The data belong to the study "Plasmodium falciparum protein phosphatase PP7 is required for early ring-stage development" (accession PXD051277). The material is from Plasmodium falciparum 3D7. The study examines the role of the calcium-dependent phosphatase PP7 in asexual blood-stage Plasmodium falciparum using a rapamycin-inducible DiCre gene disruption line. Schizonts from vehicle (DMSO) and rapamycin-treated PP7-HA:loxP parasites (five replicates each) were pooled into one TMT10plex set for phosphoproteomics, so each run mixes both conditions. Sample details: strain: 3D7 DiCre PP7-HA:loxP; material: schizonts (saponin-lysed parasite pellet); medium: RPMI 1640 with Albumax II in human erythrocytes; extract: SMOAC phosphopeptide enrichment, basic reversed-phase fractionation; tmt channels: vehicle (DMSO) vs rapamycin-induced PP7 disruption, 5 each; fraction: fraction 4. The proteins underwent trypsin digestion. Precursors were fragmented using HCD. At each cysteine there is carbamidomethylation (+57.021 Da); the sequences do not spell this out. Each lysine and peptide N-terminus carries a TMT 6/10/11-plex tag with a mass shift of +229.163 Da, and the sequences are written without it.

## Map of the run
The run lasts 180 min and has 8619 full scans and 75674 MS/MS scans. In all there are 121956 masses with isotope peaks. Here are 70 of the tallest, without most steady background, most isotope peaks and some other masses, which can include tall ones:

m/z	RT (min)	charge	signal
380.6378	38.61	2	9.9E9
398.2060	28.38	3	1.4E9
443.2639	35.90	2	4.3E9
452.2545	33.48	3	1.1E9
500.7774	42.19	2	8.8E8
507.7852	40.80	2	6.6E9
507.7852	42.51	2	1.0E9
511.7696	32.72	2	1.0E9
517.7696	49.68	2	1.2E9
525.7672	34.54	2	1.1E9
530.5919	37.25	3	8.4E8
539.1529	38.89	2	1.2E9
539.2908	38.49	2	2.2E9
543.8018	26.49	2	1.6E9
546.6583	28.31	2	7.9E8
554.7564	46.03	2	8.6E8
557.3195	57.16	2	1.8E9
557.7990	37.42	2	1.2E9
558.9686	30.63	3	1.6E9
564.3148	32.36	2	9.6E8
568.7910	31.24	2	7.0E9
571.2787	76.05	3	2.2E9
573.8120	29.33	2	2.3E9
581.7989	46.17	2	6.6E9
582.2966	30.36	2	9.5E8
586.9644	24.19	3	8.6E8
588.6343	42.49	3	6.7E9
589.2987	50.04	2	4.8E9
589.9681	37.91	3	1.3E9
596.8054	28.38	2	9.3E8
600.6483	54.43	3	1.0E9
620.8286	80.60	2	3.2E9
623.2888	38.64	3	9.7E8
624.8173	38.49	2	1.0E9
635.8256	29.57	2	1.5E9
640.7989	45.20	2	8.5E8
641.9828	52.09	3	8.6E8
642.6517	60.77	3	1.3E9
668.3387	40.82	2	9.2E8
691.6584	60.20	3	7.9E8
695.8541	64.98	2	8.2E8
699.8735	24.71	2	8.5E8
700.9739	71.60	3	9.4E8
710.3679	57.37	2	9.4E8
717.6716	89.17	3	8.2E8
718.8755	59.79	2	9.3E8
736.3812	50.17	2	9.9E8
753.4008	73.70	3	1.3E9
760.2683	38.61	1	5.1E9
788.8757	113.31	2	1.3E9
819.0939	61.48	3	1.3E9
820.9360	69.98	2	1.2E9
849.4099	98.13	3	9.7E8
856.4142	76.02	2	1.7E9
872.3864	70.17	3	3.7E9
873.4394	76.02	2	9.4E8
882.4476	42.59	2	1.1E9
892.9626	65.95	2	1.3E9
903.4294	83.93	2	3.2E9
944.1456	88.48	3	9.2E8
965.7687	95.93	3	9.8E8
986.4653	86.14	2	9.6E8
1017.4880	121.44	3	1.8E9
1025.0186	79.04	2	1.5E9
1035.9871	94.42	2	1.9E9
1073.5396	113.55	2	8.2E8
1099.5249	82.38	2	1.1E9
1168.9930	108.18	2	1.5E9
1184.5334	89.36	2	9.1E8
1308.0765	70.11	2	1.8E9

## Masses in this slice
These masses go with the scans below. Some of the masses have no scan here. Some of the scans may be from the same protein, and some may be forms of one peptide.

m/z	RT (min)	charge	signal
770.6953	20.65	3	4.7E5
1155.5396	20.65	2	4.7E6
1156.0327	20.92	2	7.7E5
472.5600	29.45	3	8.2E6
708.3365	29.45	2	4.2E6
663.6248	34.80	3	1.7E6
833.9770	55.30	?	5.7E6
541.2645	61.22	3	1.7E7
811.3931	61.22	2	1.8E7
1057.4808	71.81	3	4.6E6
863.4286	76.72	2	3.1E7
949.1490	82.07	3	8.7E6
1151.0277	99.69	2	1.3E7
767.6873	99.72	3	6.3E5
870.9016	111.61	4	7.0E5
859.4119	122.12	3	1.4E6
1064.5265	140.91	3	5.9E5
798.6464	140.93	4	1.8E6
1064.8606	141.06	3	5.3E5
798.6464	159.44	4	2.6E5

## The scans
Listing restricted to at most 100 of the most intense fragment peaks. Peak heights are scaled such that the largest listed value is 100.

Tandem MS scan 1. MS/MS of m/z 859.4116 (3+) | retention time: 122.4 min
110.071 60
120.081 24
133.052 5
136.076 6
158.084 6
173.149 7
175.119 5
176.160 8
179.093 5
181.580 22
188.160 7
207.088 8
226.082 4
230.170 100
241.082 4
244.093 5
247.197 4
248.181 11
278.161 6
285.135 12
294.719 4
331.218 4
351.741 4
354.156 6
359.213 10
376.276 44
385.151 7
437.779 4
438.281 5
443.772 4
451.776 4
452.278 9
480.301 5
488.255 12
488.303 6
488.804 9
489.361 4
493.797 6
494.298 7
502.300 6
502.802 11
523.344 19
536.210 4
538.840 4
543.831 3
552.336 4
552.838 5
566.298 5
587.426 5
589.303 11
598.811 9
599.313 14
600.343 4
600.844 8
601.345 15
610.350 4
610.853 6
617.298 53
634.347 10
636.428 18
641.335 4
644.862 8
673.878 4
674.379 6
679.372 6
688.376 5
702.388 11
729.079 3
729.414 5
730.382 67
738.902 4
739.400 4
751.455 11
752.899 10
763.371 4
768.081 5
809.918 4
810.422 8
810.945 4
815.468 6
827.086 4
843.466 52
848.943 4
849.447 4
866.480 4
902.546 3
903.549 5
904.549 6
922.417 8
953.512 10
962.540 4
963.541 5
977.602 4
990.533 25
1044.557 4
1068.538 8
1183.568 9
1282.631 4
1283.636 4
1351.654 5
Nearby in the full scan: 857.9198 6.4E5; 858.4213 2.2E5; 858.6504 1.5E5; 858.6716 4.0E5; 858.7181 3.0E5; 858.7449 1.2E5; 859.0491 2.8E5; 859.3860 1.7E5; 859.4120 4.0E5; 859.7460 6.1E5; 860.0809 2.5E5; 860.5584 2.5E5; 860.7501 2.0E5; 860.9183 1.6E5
Peak labels: 230.17 whole tag, 730.38 b4, 110.07 imm. H, 617.30 b3, 843.47 b5, 376.28 y1, 990.53 b6, 120.08 imm. F, 523.34 y2, 636.43 y3, 488.26 b2, 285.14 internal FH, 589.30 a3, 751.46 y4, 702.39 a4, 953.51 y6, 359.21 b1, 598.81 b8-H3PO4^2+, 1183.57 y8, 1068.54 y7, 815.47 a5, 1351.65 y10-H3PO4, 849.45 y5-NH3, 763.37 b11-H3PO4^2+, 1283.64 y9 M+1, 1282.63 y9, 866.48 y5, 331.22 a1, 962.54 a6
Possible peptides:
1. EEEIIFHS[+79.9663]VDDSDDLFK - 0.99
From: Major facilitator superfamily domain-containing protein, putative (PF3D7_1428200, Q8ILI3)

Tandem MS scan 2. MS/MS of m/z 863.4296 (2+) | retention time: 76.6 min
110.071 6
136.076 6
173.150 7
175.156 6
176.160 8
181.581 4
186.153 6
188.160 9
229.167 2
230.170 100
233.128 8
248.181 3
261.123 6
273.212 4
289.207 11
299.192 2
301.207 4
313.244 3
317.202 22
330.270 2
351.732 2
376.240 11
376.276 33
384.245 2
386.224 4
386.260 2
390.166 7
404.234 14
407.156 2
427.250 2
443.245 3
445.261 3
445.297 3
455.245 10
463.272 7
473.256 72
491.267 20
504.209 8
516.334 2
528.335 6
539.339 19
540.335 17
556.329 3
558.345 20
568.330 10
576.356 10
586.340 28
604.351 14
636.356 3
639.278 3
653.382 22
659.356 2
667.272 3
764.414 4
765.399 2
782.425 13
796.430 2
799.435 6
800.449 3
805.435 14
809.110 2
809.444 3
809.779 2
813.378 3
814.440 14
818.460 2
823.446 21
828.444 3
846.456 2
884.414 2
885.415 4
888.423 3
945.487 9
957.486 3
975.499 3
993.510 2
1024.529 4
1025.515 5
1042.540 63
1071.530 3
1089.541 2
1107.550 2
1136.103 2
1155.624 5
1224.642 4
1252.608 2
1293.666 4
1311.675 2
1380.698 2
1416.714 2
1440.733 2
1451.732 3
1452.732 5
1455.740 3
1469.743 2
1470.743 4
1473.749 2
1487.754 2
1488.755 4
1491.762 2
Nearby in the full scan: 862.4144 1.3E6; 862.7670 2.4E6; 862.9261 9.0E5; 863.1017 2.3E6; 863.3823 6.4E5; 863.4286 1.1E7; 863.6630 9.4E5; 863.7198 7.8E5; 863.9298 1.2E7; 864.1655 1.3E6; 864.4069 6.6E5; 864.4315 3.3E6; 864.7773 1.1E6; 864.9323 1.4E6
Peak labels: 230.17 whole tag, 1042.54 y6, 376.28 y1, 586.34 b4-H3PO4, 653.38 y3, 317.20 b1, 539.34 y2, 404.23 b2, 814.44 parent-H3PO4^2+, 782.43 y4, 376.24 a2, 289.21 a1, 945.49 y5, 233.13 internal PY-CO, 504.21 internal PYEN, 390.17 internal PYE, 261.12 internal PY, 136.08 imm. Y, 1155.62 y7, 1025.52 y6-NH3, 1024.53 y6-H2O, 1224.64 y8-H3PO4, 386.22 b2-H2O, 764.41 y4-H2O, 975.50 b7-H3PO4, 636.36 y3-NH3, 667.27 internal PYENY, 1089.54 b8-H3PO4, 1311.68 y9-H3PO4, 765.40 y4-NH3, 1252.61 b9-H3PO4, 846.46 b6-H3PO4, 407.16 internal YEN
Possible peptides:
1. SSS[+79.9663]IPYENYK - 0.98
From: Major facilitator superfamily domain-containing protein, putative (PF3D7_1428200, Q8ILI3)

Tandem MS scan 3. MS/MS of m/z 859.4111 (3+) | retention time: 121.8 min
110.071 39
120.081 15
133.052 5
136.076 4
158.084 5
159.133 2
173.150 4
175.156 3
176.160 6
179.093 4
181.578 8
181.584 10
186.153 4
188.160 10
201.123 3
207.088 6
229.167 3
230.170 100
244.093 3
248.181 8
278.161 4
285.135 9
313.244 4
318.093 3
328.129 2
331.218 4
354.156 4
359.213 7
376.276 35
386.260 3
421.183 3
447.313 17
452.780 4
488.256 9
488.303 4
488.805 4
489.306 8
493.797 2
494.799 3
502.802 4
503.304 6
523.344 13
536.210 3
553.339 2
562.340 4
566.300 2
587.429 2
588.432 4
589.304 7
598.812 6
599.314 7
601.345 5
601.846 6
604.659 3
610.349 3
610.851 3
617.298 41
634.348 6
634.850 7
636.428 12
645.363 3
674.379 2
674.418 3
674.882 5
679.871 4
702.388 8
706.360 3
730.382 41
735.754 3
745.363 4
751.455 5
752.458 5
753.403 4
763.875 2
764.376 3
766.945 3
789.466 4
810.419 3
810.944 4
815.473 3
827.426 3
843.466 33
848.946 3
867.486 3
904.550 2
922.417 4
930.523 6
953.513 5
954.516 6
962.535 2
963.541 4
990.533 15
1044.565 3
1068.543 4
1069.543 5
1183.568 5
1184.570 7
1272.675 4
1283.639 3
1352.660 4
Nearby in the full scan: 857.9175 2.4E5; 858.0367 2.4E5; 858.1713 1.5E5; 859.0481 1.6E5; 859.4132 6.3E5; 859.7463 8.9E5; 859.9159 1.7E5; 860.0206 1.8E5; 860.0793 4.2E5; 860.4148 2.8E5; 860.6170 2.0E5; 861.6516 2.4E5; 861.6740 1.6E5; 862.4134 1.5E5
The same precursor as scan 1. Shared peaks include scan 1's b6, y1, y2, y3, y4, y6, y7 and y8.
Peak labels: 230.17 whole tag, 730.38 b4, 617.30 b3, 110.07 imm. H, 376.28 y1, 843.47 b5, 120.08 imm. F, 990.53 b6, 523.34 y2, 636.43 y3, 488.26 b2, 702.39 a4, 589.30 a3, 599.31 b8-H3PO4^2+ M+1, 1184.57 y8 M+1, 359.21 b1, 598.81 b8-H3PO4^2+, 954.52 y6 M+1, 953.51 y6, 1183.57 y8, 751.46 y4, 1068.54 y7, 331.22 a1, 815.47 a5, 318.09 internal DDS, 962.54 a6
Possible peptides:
1. EEEIIFHS[+79.9663]VDDSDDLFK - 0.99
From: Major facilitator superfamily domain-containing protein, putative (PF3D7_1428200, Q8ILI3)

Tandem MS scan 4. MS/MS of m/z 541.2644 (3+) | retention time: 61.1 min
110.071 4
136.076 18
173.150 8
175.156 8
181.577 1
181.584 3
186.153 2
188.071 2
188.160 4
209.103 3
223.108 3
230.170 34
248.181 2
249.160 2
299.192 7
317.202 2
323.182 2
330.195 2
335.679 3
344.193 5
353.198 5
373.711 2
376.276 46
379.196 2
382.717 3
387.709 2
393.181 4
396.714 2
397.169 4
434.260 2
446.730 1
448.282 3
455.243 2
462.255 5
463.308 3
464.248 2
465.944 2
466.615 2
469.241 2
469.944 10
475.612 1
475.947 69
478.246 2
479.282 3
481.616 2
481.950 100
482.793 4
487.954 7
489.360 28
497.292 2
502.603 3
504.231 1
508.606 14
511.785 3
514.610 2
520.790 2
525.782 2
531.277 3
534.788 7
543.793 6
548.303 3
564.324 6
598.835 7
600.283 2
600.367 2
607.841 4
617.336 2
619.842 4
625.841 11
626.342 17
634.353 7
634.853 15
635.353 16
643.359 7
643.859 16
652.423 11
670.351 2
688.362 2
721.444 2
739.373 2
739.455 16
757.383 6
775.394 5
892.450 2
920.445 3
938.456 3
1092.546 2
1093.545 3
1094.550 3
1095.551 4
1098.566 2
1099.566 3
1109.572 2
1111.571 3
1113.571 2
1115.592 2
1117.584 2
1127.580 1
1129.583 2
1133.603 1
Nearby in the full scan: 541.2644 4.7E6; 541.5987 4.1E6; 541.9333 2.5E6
Peak labels: 376.28 y1, 230.17 whole tag, 489.36 y2, 136.08 imm. Y, 739.46 y4, 508.61 parent-H3PO4^3+, 652.42 y3, 299.19 y5^3+, 564.32 y7-H3PO4^2+, 462.26 b2-H3PO4, 482.79 y6-H3PO4^2+, 397.17 b1, 393.18 b4-H3PO4^2+, 448.28 y5^2+, 721.44 y4-H2O
Possible peptides:
1. S[+79.9663]YS[+79.9663]RSYIK - 0.95
From: Major facilitator superfamily domain-containing protein, putative (PF3D7_1428200, Q8ILI3)

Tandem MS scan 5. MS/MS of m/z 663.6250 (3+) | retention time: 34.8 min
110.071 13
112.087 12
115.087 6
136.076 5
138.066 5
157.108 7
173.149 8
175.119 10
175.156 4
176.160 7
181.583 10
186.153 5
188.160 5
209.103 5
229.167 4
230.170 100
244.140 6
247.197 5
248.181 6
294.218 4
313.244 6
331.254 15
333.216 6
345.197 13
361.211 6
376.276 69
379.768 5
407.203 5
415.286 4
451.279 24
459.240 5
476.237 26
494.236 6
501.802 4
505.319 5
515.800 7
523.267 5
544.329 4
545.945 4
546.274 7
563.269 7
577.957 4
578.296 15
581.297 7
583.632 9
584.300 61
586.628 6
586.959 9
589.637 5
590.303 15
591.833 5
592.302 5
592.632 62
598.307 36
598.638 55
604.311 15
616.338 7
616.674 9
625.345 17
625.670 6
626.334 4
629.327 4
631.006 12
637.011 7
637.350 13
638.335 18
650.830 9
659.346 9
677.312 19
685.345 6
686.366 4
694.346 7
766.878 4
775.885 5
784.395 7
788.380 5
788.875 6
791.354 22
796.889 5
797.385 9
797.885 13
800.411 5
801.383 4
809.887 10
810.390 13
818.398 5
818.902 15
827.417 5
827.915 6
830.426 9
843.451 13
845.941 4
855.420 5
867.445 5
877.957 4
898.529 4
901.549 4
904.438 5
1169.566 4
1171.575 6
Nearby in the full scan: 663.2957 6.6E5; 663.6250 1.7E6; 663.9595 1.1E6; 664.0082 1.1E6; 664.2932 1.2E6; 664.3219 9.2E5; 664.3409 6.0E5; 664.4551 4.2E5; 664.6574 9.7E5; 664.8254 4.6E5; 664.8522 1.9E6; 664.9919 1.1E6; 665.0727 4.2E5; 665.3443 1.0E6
Peak labels: 230.17 whole tag, 476.24 b2, 791.35 b5, 677.31 b4, 112.09 imm. R-NH3, 175.12 y1, 650.83 b9-NH3^2+, 659.35 b9^2+, 563.27 b3, 157.11 y1-H2O, 581.30 b8^2+, 361.21 b1, 244.14 y2-H3PO4, 333.22 a1, 407.20 y3-H3PO4, 136.08 imm. Y, 904.44 b6
Possible peptides:
1. MDSNNITRRS[+79.9663]YS[+79.9663]R - 0.65
2. MDSNNITRRSY[+79.9663]S[+79.9663]R - 0.10
3. MDSNNIT[+79.9663]RRSYS[+79.9663]R - 0.10
4. none of these - 0.15
The doubt is over which residue is modified.
From: Major facilitator superfamily domain-containing protein, putative (PF3D7_1428200, Q8ILI3)

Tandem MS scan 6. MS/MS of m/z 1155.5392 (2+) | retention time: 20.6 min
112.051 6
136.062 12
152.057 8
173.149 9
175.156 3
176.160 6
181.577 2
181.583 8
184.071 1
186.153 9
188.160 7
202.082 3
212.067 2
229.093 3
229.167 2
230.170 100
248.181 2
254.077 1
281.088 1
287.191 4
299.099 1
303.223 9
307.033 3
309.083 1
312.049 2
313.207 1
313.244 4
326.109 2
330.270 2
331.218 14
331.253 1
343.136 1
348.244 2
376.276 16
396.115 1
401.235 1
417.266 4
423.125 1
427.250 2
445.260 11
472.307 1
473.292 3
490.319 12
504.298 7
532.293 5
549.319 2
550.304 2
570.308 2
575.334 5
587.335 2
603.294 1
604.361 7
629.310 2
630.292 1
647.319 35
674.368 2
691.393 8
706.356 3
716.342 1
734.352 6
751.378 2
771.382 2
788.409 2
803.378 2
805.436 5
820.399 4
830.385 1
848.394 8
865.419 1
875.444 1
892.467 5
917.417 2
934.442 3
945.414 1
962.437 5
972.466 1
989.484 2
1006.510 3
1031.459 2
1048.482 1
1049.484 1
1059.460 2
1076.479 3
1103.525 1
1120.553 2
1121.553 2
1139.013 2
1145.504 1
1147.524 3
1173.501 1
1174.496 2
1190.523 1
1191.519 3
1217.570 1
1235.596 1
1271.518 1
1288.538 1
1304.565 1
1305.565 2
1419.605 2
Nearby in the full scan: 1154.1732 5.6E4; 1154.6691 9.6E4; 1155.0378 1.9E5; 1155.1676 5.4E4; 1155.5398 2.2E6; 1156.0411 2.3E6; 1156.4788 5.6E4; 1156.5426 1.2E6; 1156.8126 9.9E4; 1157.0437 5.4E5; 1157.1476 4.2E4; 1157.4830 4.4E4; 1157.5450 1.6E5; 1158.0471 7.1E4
Peak labels: 230.17 whole tag, 647.32 b4, 376.28 y1, 331.22 b1, 490.32 y2, 445.26 b2, 303.22 a1, 691.39 y4, 848.39 b6, 604.36 y3, 504.30 a3, 734.35 b5, 962.44 b7, 532.29 b3, 892.47 y6, 805.44 y5, 417.27 a2, 820.40 a6, 1076.48 b8, 202.08 internal NS, 1006.51 y7, 229.09 internal NN, 473.29 y2-NH3, 706.36 a5, 934.44 a7, 587.34 y3-NH3, 1059.46 b8-NH3, 1121.55 y8 M+1, 989.48 y7-NH3, 629.31 b4-H2O, 1120.55 y8, 427.25 b2-H2O, 788.41 y5-NH3, 674.37 y4-NH3, 630.29 b4-NH3, 1173.50 b9-NH3, 875.44 y6-NH3, 1217.57 y9-NH3, 830.39 b6-H2O, 1190.52 b9, 184.07 internal NS-H2O, 1049.48 a8 M+1, 1103.53 y8-NH3, 1048.48 a8, 945.41 b7-NH3, 343.14 internal NNN, 1304.57 b10, 716.34 b5-H2O, 472.31 y2-H2O
Possible peptides:
1. TNSDSNNNNNNSNSNNK - 0.99
From: ubiquitinyl hydrolase 1 (PF3D7_0403500, Q8I1Z5)

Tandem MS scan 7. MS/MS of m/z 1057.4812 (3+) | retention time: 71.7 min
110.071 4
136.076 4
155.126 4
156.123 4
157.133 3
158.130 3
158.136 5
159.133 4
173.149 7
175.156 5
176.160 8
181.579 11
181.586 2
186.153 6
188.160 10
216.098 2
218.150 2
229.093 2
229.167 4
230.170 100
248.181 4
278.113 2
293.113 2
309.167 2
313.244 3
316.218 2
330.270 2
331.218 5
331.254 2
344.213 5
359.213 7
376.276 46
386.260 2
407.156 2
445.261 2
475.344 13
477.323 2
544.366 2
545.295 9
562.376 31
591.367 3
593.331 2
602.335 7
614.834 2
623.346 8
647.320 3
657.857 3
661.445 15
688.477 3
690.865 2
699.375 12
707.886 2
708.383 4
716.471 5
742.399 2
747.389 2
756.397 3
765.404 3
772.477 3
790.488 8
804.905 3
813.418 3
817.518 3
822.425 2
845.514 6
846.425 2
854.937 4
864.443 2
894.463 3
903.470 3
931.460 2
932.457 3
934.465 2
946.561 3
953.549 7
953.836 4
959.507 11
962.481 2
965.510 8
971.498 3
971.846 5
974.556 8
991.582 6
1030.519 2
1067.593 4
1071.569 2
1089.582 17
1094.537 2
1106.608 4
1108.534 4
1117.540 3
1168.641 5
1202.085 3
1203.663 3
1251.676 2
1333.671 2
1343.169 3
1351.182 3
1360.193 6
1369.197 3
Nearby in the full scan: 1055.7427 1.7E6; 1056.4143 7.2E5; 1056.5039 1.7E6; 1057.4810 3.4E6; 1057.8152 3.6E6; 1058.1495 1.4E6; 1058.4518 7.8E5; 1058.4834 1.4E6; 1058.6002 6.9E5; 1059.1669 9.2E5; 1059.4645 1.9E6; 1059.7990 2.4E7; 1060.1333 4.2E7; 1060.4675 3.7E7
Peak labels: 230.17 whole tag, 376.28 y1, 562.38 y3, 1089.58 b5, 661.45 y4, 475.34 y2, 545.30 b5^2+, 790.49 y5, 623.35 b6^2+, 974.56 b4, 953.55 y6, 359.21 b1, 845.51 b3, 331.22 a1, 716.47 b2, 136.08 imm. Y, 708.38 b8-H3PO4^2+, 1067.59 y7, 817.52 a3, 657.86 b7-H3PO4^2+, 772.48 y5-H2O, 688.48 a2, 946.56 a4, 765.40 b9-H3PO4^2+, 1071.57 b5-H2O, 822.43 b10-H3PO4^2+, 544.37 y3-H2O, 614.83 b6-NH3^2+, 407.16 internal NYE
Possible peptides:
1. EKEEDRS[+79.9663]TNNT[+79.9663]T[+79.9663]NYEVSVK - 0.80
2. EKEEDRS[+79.9663]T[+79.9663]NNT[+79.9663]TNYEVSVK - 0.10
3. EKEEDRST[+79.9663]NNT[+79.9663]T[+79.9663]NYEVSVK - 0.05
The doubt is over which residue is modified.
From: Major facilitator superfamily domain-containing protein, putative (PF3D7_1428200, Q8ILI3)

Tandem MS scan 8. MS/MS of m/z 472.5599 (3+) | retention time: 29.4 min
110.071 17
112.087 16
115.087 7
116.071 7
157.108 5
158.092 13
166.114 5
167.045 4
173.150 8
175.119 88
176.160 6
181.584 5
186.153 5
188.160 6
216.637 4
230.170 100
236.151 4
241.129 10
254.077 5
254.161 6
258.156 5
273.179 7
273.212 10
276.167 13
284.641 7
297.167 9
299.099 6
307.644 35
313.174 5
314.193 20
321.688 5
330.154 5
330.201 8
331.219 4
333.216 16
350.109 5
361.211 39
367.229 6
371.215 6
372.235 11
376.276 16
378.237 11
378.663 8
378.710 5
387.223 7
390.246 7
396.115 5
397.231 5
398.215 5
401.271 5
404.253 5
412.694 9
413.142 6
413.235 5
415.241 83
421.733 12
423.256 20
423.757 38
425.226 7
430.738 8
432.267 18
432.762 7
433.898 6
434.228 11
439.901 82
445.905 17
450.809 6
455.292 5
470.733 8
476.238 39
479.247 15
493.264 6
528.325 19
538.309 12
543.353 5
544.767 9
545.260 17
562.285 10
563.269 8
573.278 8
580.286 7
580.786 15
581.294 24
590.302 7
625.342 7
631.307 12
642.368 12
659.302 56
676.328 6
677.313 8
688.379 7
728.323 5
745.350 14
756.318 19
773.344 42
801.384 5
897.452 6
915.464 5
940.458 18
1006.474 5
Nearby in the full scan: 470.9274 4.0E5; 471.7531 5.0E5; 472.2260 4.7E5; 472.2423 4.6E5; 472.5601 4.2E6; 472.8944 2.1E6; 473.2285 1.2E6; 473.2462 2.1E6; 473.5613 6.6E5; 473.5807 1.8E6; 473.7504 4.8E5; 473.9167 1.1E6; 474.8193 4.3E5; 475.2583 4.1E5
Peak labels: 230.17 whole tag, 175.12 y1, 415.24 y3-NH3, 439.90 parent-H3PO4^3+, 659.30 b4-H3PO4, 773.34 b5-H3PO4, 361.21 b1, 476.24 b2, 314.19 y2-NH3, 528.33 y4-NH3, 432.27 y3, 545.26 b3-H3PO4, 333.22 a1, 112.09 imm. R-NH3, 479.25 y8-H3PO4^2+, 158.09 y1-NH3, 421.73 y7-H3PO4^2+, 642.37 y5-NH3, 330.20 y5^2+, 387.22 y6^2+, 273.18 y4^2+, 157.11 y1-H2O, 258.16 internal TR, 378.71 y6-NH3^2+, 321.69 y5-NH3^2+, 166.11 y2^2+, 216.64 y3^2+, 331.22 y2
Possible peptides:
1. MDS[+79.9663]NNITRR - 0.99
From: Major facilitator superfamily domain-containing protein, putative (PF3D7_1428200, Q8ILI3)

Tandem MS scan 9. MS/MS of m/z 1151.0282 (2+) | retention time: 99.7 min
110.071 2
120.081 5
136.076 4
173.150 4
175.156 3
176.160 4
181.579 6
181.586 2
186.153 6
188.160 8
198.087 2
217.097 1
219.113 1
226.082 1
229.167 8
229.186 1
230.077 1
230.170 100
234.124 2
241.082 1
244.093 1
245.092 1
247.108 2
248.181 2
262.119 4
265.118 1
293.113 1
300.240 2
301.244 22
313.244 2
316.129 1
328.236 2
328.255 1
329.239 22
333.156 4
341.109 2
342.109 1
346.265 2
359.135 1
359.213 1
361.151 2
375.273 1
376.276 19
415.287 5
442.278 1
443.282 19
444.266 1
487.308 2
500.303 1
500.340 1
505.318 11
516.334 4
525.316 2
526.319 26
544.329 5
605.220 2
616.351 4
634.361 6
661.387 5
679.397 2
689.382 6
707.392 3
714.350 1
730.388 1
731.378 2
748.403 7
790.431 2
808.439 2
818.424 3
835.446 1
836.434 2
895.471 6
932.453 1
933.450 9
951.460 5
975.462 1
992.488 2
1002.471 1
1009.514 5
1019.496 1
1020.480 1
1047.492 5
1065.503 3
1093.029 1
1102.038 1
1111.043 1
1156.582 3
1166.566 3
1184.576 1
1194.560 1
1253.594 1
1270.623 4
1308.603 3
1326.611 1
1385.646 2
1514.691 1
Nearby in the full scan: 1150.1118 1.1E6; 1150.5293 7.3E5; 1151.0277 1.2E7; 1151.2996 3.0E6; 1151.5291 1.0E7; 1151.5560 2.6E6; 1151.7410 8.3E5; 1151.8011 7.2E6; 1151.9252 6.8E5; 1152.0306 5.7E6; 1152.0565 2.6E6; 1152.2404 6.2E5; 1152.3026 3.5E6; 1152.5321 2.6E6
Peak labels: 230.17 whole tag, 526.32 b3-H3PO4, 301.24 a1, 329.24 b1, 443.28 b2, 376.28 y1, 505.32 y2, 933.45 b6-H3PO4, 748.40 y4, 895.47 y5, 634.36 y3, 689.38 b4-H3PO4, 1009.51 y6, 415.29 a2, 1047.49 b7-H3PO4, 120.08 imm. F, 136.08 imm. Y, 262.12 internal NF, 1270.62 y8, 616.35 y3-H2O, 818.42 b5-H3PO4, 1308.60 b9-H3PO4, 1156.58 y7, 487.31 y2-H2O, 731.38 y4-NH3, 992.49 y6-NH3, 234.12 internal NF-CO, 1385.65 y9, 1194.56 b8-H3PO4, 230.08 internal DN, 244.09 internal NE, 1102.04 parent-H3PO4^2+, 265.12 internal YE-CO, 1253.59 y8-NH3, 1514.69 y10, 226.08 internal NE-H2O, 730.39 y4-H2O, 293.11 internal YE
Possible peptides:
1. VNT[+79.9663]YEDNFNFNEEK - 0.99
From: Major facilitator superfamily domain-containing protein, putative (PF3D7_1428200, Q8ILI3)

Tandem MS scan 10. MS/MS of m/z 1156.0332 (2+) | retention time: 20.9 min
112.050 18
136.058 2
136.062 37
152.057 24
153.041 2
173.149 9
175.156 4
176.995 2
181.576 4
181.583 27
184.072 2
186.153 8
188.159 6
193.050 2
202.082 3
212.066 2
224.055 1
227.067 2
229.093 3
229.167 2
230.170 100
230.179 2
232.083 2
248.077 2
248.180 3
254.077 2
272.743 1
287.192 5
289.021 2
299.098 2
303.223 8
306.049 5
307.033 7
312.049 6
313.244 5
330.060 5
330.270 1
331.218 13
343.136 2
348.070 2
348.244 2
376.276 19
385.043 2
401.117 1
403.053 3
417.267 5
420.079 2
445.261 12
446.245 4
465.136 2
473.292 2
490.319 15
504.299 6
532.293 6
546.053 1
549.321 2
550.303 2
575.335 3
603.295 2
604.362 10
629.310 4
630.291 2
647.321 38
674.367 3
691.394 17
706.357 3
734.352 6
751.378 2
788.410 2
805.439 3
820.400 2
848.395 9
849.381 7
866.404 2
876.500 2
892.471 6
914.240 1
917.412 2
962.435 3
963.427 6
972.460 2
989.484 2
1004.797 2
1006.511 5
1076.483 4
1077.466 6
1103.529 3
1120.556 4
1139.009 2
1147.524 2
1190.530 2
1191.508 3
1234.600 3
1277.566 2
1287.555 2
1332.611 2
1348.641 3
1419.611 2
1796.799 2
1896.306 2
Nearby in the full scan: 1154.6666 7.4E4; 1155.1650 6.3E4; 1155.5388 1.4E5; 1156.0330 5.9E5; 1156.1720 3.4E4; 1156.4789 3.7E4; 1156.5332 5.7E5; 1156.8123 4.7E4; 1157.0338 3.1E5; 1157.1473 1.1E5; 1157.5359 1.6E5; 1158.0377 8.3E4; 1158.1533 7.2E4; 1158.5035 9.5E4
Relative to scan 6, this peptide measures about 0.99 Da heavier. Recurring here: scan 6's y1, y2, y3, y4, y5, y6, y7 and y8. Moved by the same mass: scan 6's b7 to 963.43, b8 to 1077.47, b9 to 1191.51.
Peak labels: 230.17 whole tag, 647.32 b4, 376.28 y1, 691.39 y4, 490.32 y2, 331.22 b1, 445.26 b2, 604.36 y3, 848.40 b6, 303.22 a1, 1077.47 b8, 963.43 b7, 734.35 b5, 532.29 b3, 892.47 y6, 504.30 a3, 1006.51 y7, 417.27 a2, 629.31 b4-H2O, 1120.56 y8, 805.44 y5, 1234.60 y9, 706.36 a5, 674.37 y4-NH3, 1103.53 y8-NH3, 1348.64 y10, 1191.51 b9, 473.29 y2-NH3, 820.40 a6, 343.14 internal NNN, 989.48 y7-NH3, 788.41 y5-NH3, 1147.52 parent-NH3^2+, 630.29 b4-NH3
Possible peptides:
1. TNSDSNN[+0.9840]NNNNSNSNNK - 0.55
2. TNSDSN[+0.9840]NNNNNSNSNNK - 0.40
3. TNSDSNNN[+0.9840]NNNSNSNNK - 0.05
The doubt is over which residue is modified.
From: ubiquitinyl hydrolase 1 (PF3D7_0403500, Q8I1Z5)

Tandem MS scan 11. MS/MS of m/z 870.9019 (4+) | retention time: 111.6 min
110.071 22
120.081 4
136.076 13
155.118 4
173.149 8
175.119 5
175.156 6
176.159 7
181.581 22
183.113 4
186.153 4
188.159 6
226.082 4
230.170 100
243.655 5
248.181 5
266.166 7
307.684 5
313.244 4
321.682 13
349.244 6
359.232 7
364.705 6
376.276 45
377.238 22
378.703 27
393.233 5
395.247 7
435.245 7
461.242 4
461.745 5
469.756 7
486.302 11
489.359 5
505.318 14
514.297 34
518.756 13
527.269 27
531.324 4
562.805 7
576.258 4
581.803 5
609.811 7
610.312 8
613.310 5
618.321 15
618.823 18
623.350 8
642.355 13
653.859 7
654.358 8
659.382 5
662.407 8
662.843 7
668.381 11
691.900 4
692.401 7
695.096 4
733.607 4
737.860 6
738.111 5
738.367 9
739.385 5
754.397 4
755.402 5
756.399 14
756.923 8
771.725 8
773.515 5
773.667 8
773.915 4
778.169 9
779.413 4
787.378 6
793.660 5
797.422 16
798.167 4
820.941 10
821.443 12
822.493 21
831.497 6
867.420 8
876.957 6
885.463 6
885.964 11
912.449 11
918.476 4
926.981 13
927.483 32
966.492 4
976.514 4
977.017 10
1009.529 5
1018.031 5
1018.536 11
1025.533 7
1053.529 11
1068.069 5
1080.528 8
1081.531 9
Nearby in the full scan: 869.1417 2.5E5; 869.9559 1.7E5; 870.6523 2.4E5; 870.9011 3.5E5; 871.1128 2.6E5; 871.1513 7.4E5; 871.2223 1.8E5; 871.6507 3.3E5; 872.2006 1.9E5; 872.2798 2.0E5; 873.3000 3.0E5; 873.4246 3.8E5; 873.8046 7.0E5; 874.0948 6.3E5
Peak labels: -
Possible peptides: none found

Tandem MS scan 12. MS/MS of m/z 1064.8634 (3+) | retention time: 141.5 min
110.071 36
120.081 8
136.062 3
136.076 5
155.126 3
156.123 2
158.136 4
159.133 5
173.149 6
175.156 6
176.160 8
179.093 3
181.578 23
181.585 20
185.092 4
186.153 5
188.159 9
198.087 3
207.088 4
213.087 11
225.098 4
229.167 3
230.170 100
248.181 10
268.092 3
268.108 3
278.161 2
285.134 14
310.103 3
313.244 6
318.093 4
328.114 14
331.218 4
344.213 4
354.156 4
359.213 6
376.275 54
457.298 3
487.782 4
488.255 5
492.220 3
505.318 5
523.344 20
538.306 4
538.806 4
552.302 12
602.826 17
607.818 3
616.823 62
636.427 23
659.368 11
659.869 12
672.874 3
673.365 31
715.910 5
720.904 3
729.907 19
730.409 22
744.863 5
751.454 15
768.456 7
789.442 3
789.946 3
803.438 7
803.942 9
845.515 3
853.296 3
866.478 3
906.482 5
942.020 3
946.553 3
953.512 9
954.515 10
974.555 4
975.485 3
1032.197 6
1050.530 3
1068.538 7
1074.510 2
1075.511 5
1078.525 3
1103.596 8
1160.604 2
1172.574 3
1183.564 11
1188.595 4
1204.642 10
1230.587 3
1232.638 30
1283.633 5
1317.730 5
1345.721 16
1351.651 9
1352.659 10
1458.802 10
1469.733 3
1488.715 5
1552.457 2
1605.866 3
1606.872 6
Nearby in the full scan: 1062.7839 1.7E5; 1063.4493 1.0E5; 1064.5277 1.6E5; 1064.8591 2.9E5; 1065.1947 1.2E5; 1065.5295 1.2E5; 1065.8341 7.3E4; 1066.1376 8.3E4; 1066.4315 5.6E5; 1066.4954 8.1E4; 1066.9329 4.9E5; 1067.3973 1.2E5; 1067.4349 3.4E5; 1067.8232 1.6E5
Peak labels: 230.17 whole tag, 616.82 b6^2+, 376.28 y1, 110.07 imm. H, 673.37 b7^2+, 1232.64 b6, 636.43 y3, 730.41 b8^2+ M+1, 523.34 y2, 729.91 b8^2+, 1345.72 b7, 751.45 y4, 285.13 internal FH, 552.30 b5^2+, 1183.56 y8, 954.52 y6 M+1, 1352.66 y18^2+, 1458.80 b8, 1204.64 a6, 953.51 y6, 803.94 b9^2+ M+1, 1351.65 y10-H3PO4, 1103.60 b5, 120.08 imm. F, 1068.54 y7, 803.44 b9^2+, 1606.87 b9 M+1, 359.21 b1, 488.26 b2, 906.48 b11-H3PO4^2+, 744.86 y11-H3PO4^2+, 1317.73 a7, 1488.72 y11-H3PO4, 974.56 b4, 487.78 b4^2+, 318.09 internal DDS, 331.22 a1, 1605.87 b9, 845.52 b3, 866.48 y5, 607.82 b6-H2O^2+, 720.90 b8-H2O^2+, 946.55 a4, 1050.53 y7-H2O
Possible peptides:
1. EEKEEEIIFHS[+79.9663]VDDSDDLFK via the M+1 peak - 0.99
From: Major facilitator superfamily domain-containing protein, putative (PF3D7_1428200, Q8ILI3)

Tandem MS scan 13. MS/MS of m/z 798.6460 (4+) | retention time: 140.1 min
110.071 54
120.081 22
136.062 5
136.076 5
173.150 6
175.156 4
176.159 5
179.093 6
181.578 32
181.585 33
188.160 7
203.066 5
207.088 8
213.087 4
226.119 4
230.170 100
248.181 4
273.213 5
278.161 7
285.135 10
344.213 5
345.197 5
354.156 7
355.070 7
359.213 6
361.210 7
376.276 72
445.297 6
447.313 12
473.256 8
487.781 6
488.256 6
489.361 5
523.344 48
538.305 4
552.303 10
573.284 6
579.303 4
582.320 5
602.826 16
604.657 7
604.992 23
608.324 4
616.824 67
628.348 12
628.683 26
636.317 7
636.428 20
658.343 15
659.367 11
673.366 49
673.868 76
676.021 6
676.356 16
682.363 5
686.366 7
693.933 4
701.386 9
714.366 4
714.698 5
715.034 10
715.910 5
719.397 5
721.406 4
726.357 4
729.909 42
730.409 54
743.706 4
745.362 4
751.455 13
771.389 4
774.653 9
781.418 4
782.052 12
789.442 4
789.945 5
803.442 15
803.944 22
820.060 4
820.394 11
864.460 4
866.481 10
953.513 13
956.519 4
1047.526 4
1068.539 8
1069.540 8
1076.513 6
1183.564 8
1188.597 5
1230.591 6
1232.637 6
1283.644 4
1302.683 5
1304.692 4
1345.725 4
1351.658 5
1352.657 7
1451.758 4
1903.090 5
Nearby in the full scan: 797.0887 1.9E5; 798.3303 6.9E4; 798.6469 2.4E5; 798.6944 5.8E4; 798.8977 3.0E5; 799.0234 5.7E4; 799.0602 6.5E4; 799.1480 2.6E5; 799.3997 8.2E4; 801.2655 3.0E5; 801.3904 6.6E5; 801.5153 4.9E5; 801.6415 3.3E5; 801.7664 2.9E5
Relative to scan 1, this peptide measures about 615.34 Da heavier. The peaks in common include that scan's y1, y2, y3, y4, y5, y6, y7 and y8. Shifted by that mass: that scan's b3 to 1232.64 (b6 here), b4 to 1345.73 (b7 here).
Peak labels: 230.17 whole tag, 673.87 b7^2+ M+1, 376.28 y1, 616.82 b6^2+, 110.07 imm. H, 730.41 b8^2+ M+1, 673.37 b7^2+, 523.34 y2, 729.91 b8^2+, 120.08 imm. F, 803.94 b9^2+ M+1, 636.43 y3, 803.44 b9^2+, 751.46 y4, 953.51 y6, 552.30 b5^2+, 866.48 y5, 1069.54 y7 M+1, 1183.56 y8, 1068.54 y7, 1352.66 y18^2+, 359.21 b1, 488.26 b2, 1232.64 b6, 487.78 b4^2+, 1351.66 y10-H3PO4, 1345.73 b7
Possible peptides:
1. EEKEEEIIFHS[+79.9663]VDDSDDLFK - 0.99
From: Major facilitator superfamily domain-containing protein, putative (PF3D7_1428200, Q8ILI3)

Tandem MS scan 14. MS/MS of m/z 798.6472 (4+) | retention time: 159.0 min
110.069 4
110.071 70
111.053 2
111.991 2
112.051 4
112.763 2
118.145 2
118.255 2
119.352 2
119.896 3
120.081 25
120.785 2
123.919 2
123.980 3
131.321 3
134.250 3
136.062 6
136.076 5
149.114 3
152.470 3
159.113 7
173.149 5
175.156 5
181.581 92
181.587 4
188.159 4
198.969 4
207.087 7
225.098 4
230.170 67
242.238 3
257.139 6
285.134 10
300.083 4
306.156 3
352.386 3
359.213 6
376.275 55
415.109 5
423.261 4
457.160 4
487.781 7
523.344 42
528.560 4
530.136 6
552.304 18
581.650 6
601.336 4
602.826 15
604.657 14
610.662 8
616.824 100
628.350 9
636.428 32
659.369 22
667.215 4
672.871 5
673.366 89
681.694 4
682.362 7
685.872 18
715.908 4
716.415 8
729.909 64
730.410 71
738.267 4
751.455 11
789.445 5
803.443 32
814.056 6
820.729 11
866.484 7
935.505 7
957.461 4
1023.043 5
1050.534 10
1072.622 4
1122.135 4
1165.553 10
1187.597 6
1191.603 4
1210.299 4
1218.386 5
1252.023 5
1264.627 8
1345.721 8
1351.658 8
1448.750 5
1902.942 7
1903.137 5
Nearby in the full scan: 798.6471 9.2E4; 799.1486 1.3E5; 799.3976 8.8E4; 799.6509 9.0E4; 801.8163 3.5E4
Same precursor as scan 13, but 19 min later. A modification may sit on another residue here, which would move the fragments between the two sites. The peaks in common include scan 13's b7^2+, b8^2+, b9^2+, y1, y2, y3, y4 and y5.
Peak labels: 616.82 b6^2+, 673.37 b7^2+, 730.41 b8^2+ M+1, 110.07 imm. H, 230.17 whole tag, 729.91 b8^2+, 376.28 y1, 523.34 y2, 636.43 y3, 803.44 b9^2+, 120.08 imm. F, 552.30 b5^2+, 751.46 y4, 285.13 internal FH, 1165.55 y8-H3PO4, 1050.53 y7-H3PO4, 1264.63 y9-H3PO4, 1345.72 b7, 610.66 b11^3+, 1351.66 y10-H3PO4, 935.51 y6-H3PO4, 487.78 b4^2+, 207.09 internal HS-H2O, 866.48 y5, 257.14 internal FH-CO, 359.21 b1, 581.65 b10^3+, 423.26 b3^2+, 225.10 internal HS
Possible peptides:
1. EEKEEEIIFHSVDDS[+79.9663]DDLFK - 0.99
From: Major facilitator superfamily domain-containing protein, putative (PF3D7_1428200, Q8ILI3)

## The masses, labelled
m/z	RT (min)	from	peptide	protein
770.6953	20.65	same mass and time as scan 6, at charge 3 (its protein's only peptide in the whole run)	TNSDSNNNNNNSNSNNK	ubiquitinyl hydrolase 1 (Q8I1Z5) (rests on one peptide)
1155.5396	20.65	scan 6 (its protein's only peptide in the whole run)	TNSDSNNNNNNSNSNNK	ubiquitinyl hydrolase 1 (Q8I1Z5) (rests on one peptide)
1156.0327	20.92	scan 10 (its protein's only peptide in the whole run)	TNSDSNN[+0.9840]NNNNSNSNNK (site uncertain)	ubiquitinyl hydrolase 1 (Q8I1Z5) (rests on one peptide)
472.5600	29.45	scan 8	MDS[+79.9663]NNITRR	Major facilitator superfamily domain-containing protein, putative (Q8ILI3)
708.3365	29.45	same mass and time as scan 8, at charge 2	MDS[+79.9663]NNITRR	Major facilitator superfamily domain-containing protein, putative (Q8ILI3)
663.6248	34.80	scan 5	MDSNNITRRS[+79.9663]YS[+79.9663]R (site uncertain)	Major facilitator superfamily domain-containing protein, putative (Q8ILI3)
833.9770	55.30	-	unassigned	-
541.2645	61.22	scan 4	S[+79.9663]YS[+79.9663]RSYIK	Major facilitator superfamily domain-containing protein, putative (Q8ILI3)
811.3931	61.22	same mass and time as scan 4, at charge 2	S[+79.9663]YS[+79.9663]RSYIK	Major facilitator superfamily domain-containing protein, putative (Q8ILI3)
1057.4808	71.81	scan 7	EKEEDRS[+79.9663]TNNT[+79.9663]T[+79.9663]NYEVSVK (site uncertain)	Major facilitator superfamily domain-containing protein, putative (Q8ILI3)
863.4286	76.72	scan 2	SSS[+79.9663]IPYENYK	Major facilitator superfamily domain-containing protein, putative (Q8ILI3)
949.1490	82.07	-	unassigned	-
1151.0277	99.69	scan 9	VNT[+79.9663]YEDNFNFNEEK	Major facilitator superfamily domain-containing protein, putative (Q8ILI3)
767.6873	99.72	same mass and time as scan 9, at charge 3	VNT[+79.9663]YEDNFNFNEEK	Major facilitator superfamily domain-containing protein, putative (Q8ILI3)
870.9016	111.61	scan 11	unassigned	-
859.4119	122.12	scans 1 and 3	EEEIIFHS[+79.9663]VDDSDDLFK	Major facilitator superfamily domain-containing protein, putative (Q8ILI3)
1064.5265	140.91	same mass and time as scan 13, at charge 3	EEKEEEIIFHS[+79.9663]VDDSDDLFK	Major facilitator superfamily domain-containing protein, putative (Q8ILI3)
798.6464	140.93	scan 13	EEKEEEIIFHS[+79.9663]VDDSDDLFK	Major facilitator superfamily domain-containing protein, putative (Q8ILI3)
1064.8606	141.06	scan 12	EEKEEEIIFHS[+79.9663]VDDSDDLFK via the M+1 peak	Major facilitator superfamily domain-containing protein, putative (Q8ILI3)
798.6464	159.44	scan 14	EEKEEEIIFHSVDDS[+79.9663]DDLFK	Major facilitator superfamily domain-containing protein, putative (Q8ILI3)

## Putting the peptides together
- Scans 1, 2, 3, 4, 5, 7, 8, 9, 12, 13 and 14: 8 peptides of Major facilitator superfamily domain-containing protein, putative (PF3D7_1428200, Q8ILI3). These scans cover residues 118-136, 170-189, 410-423, 465-481 and 516-525 of its 809 residues.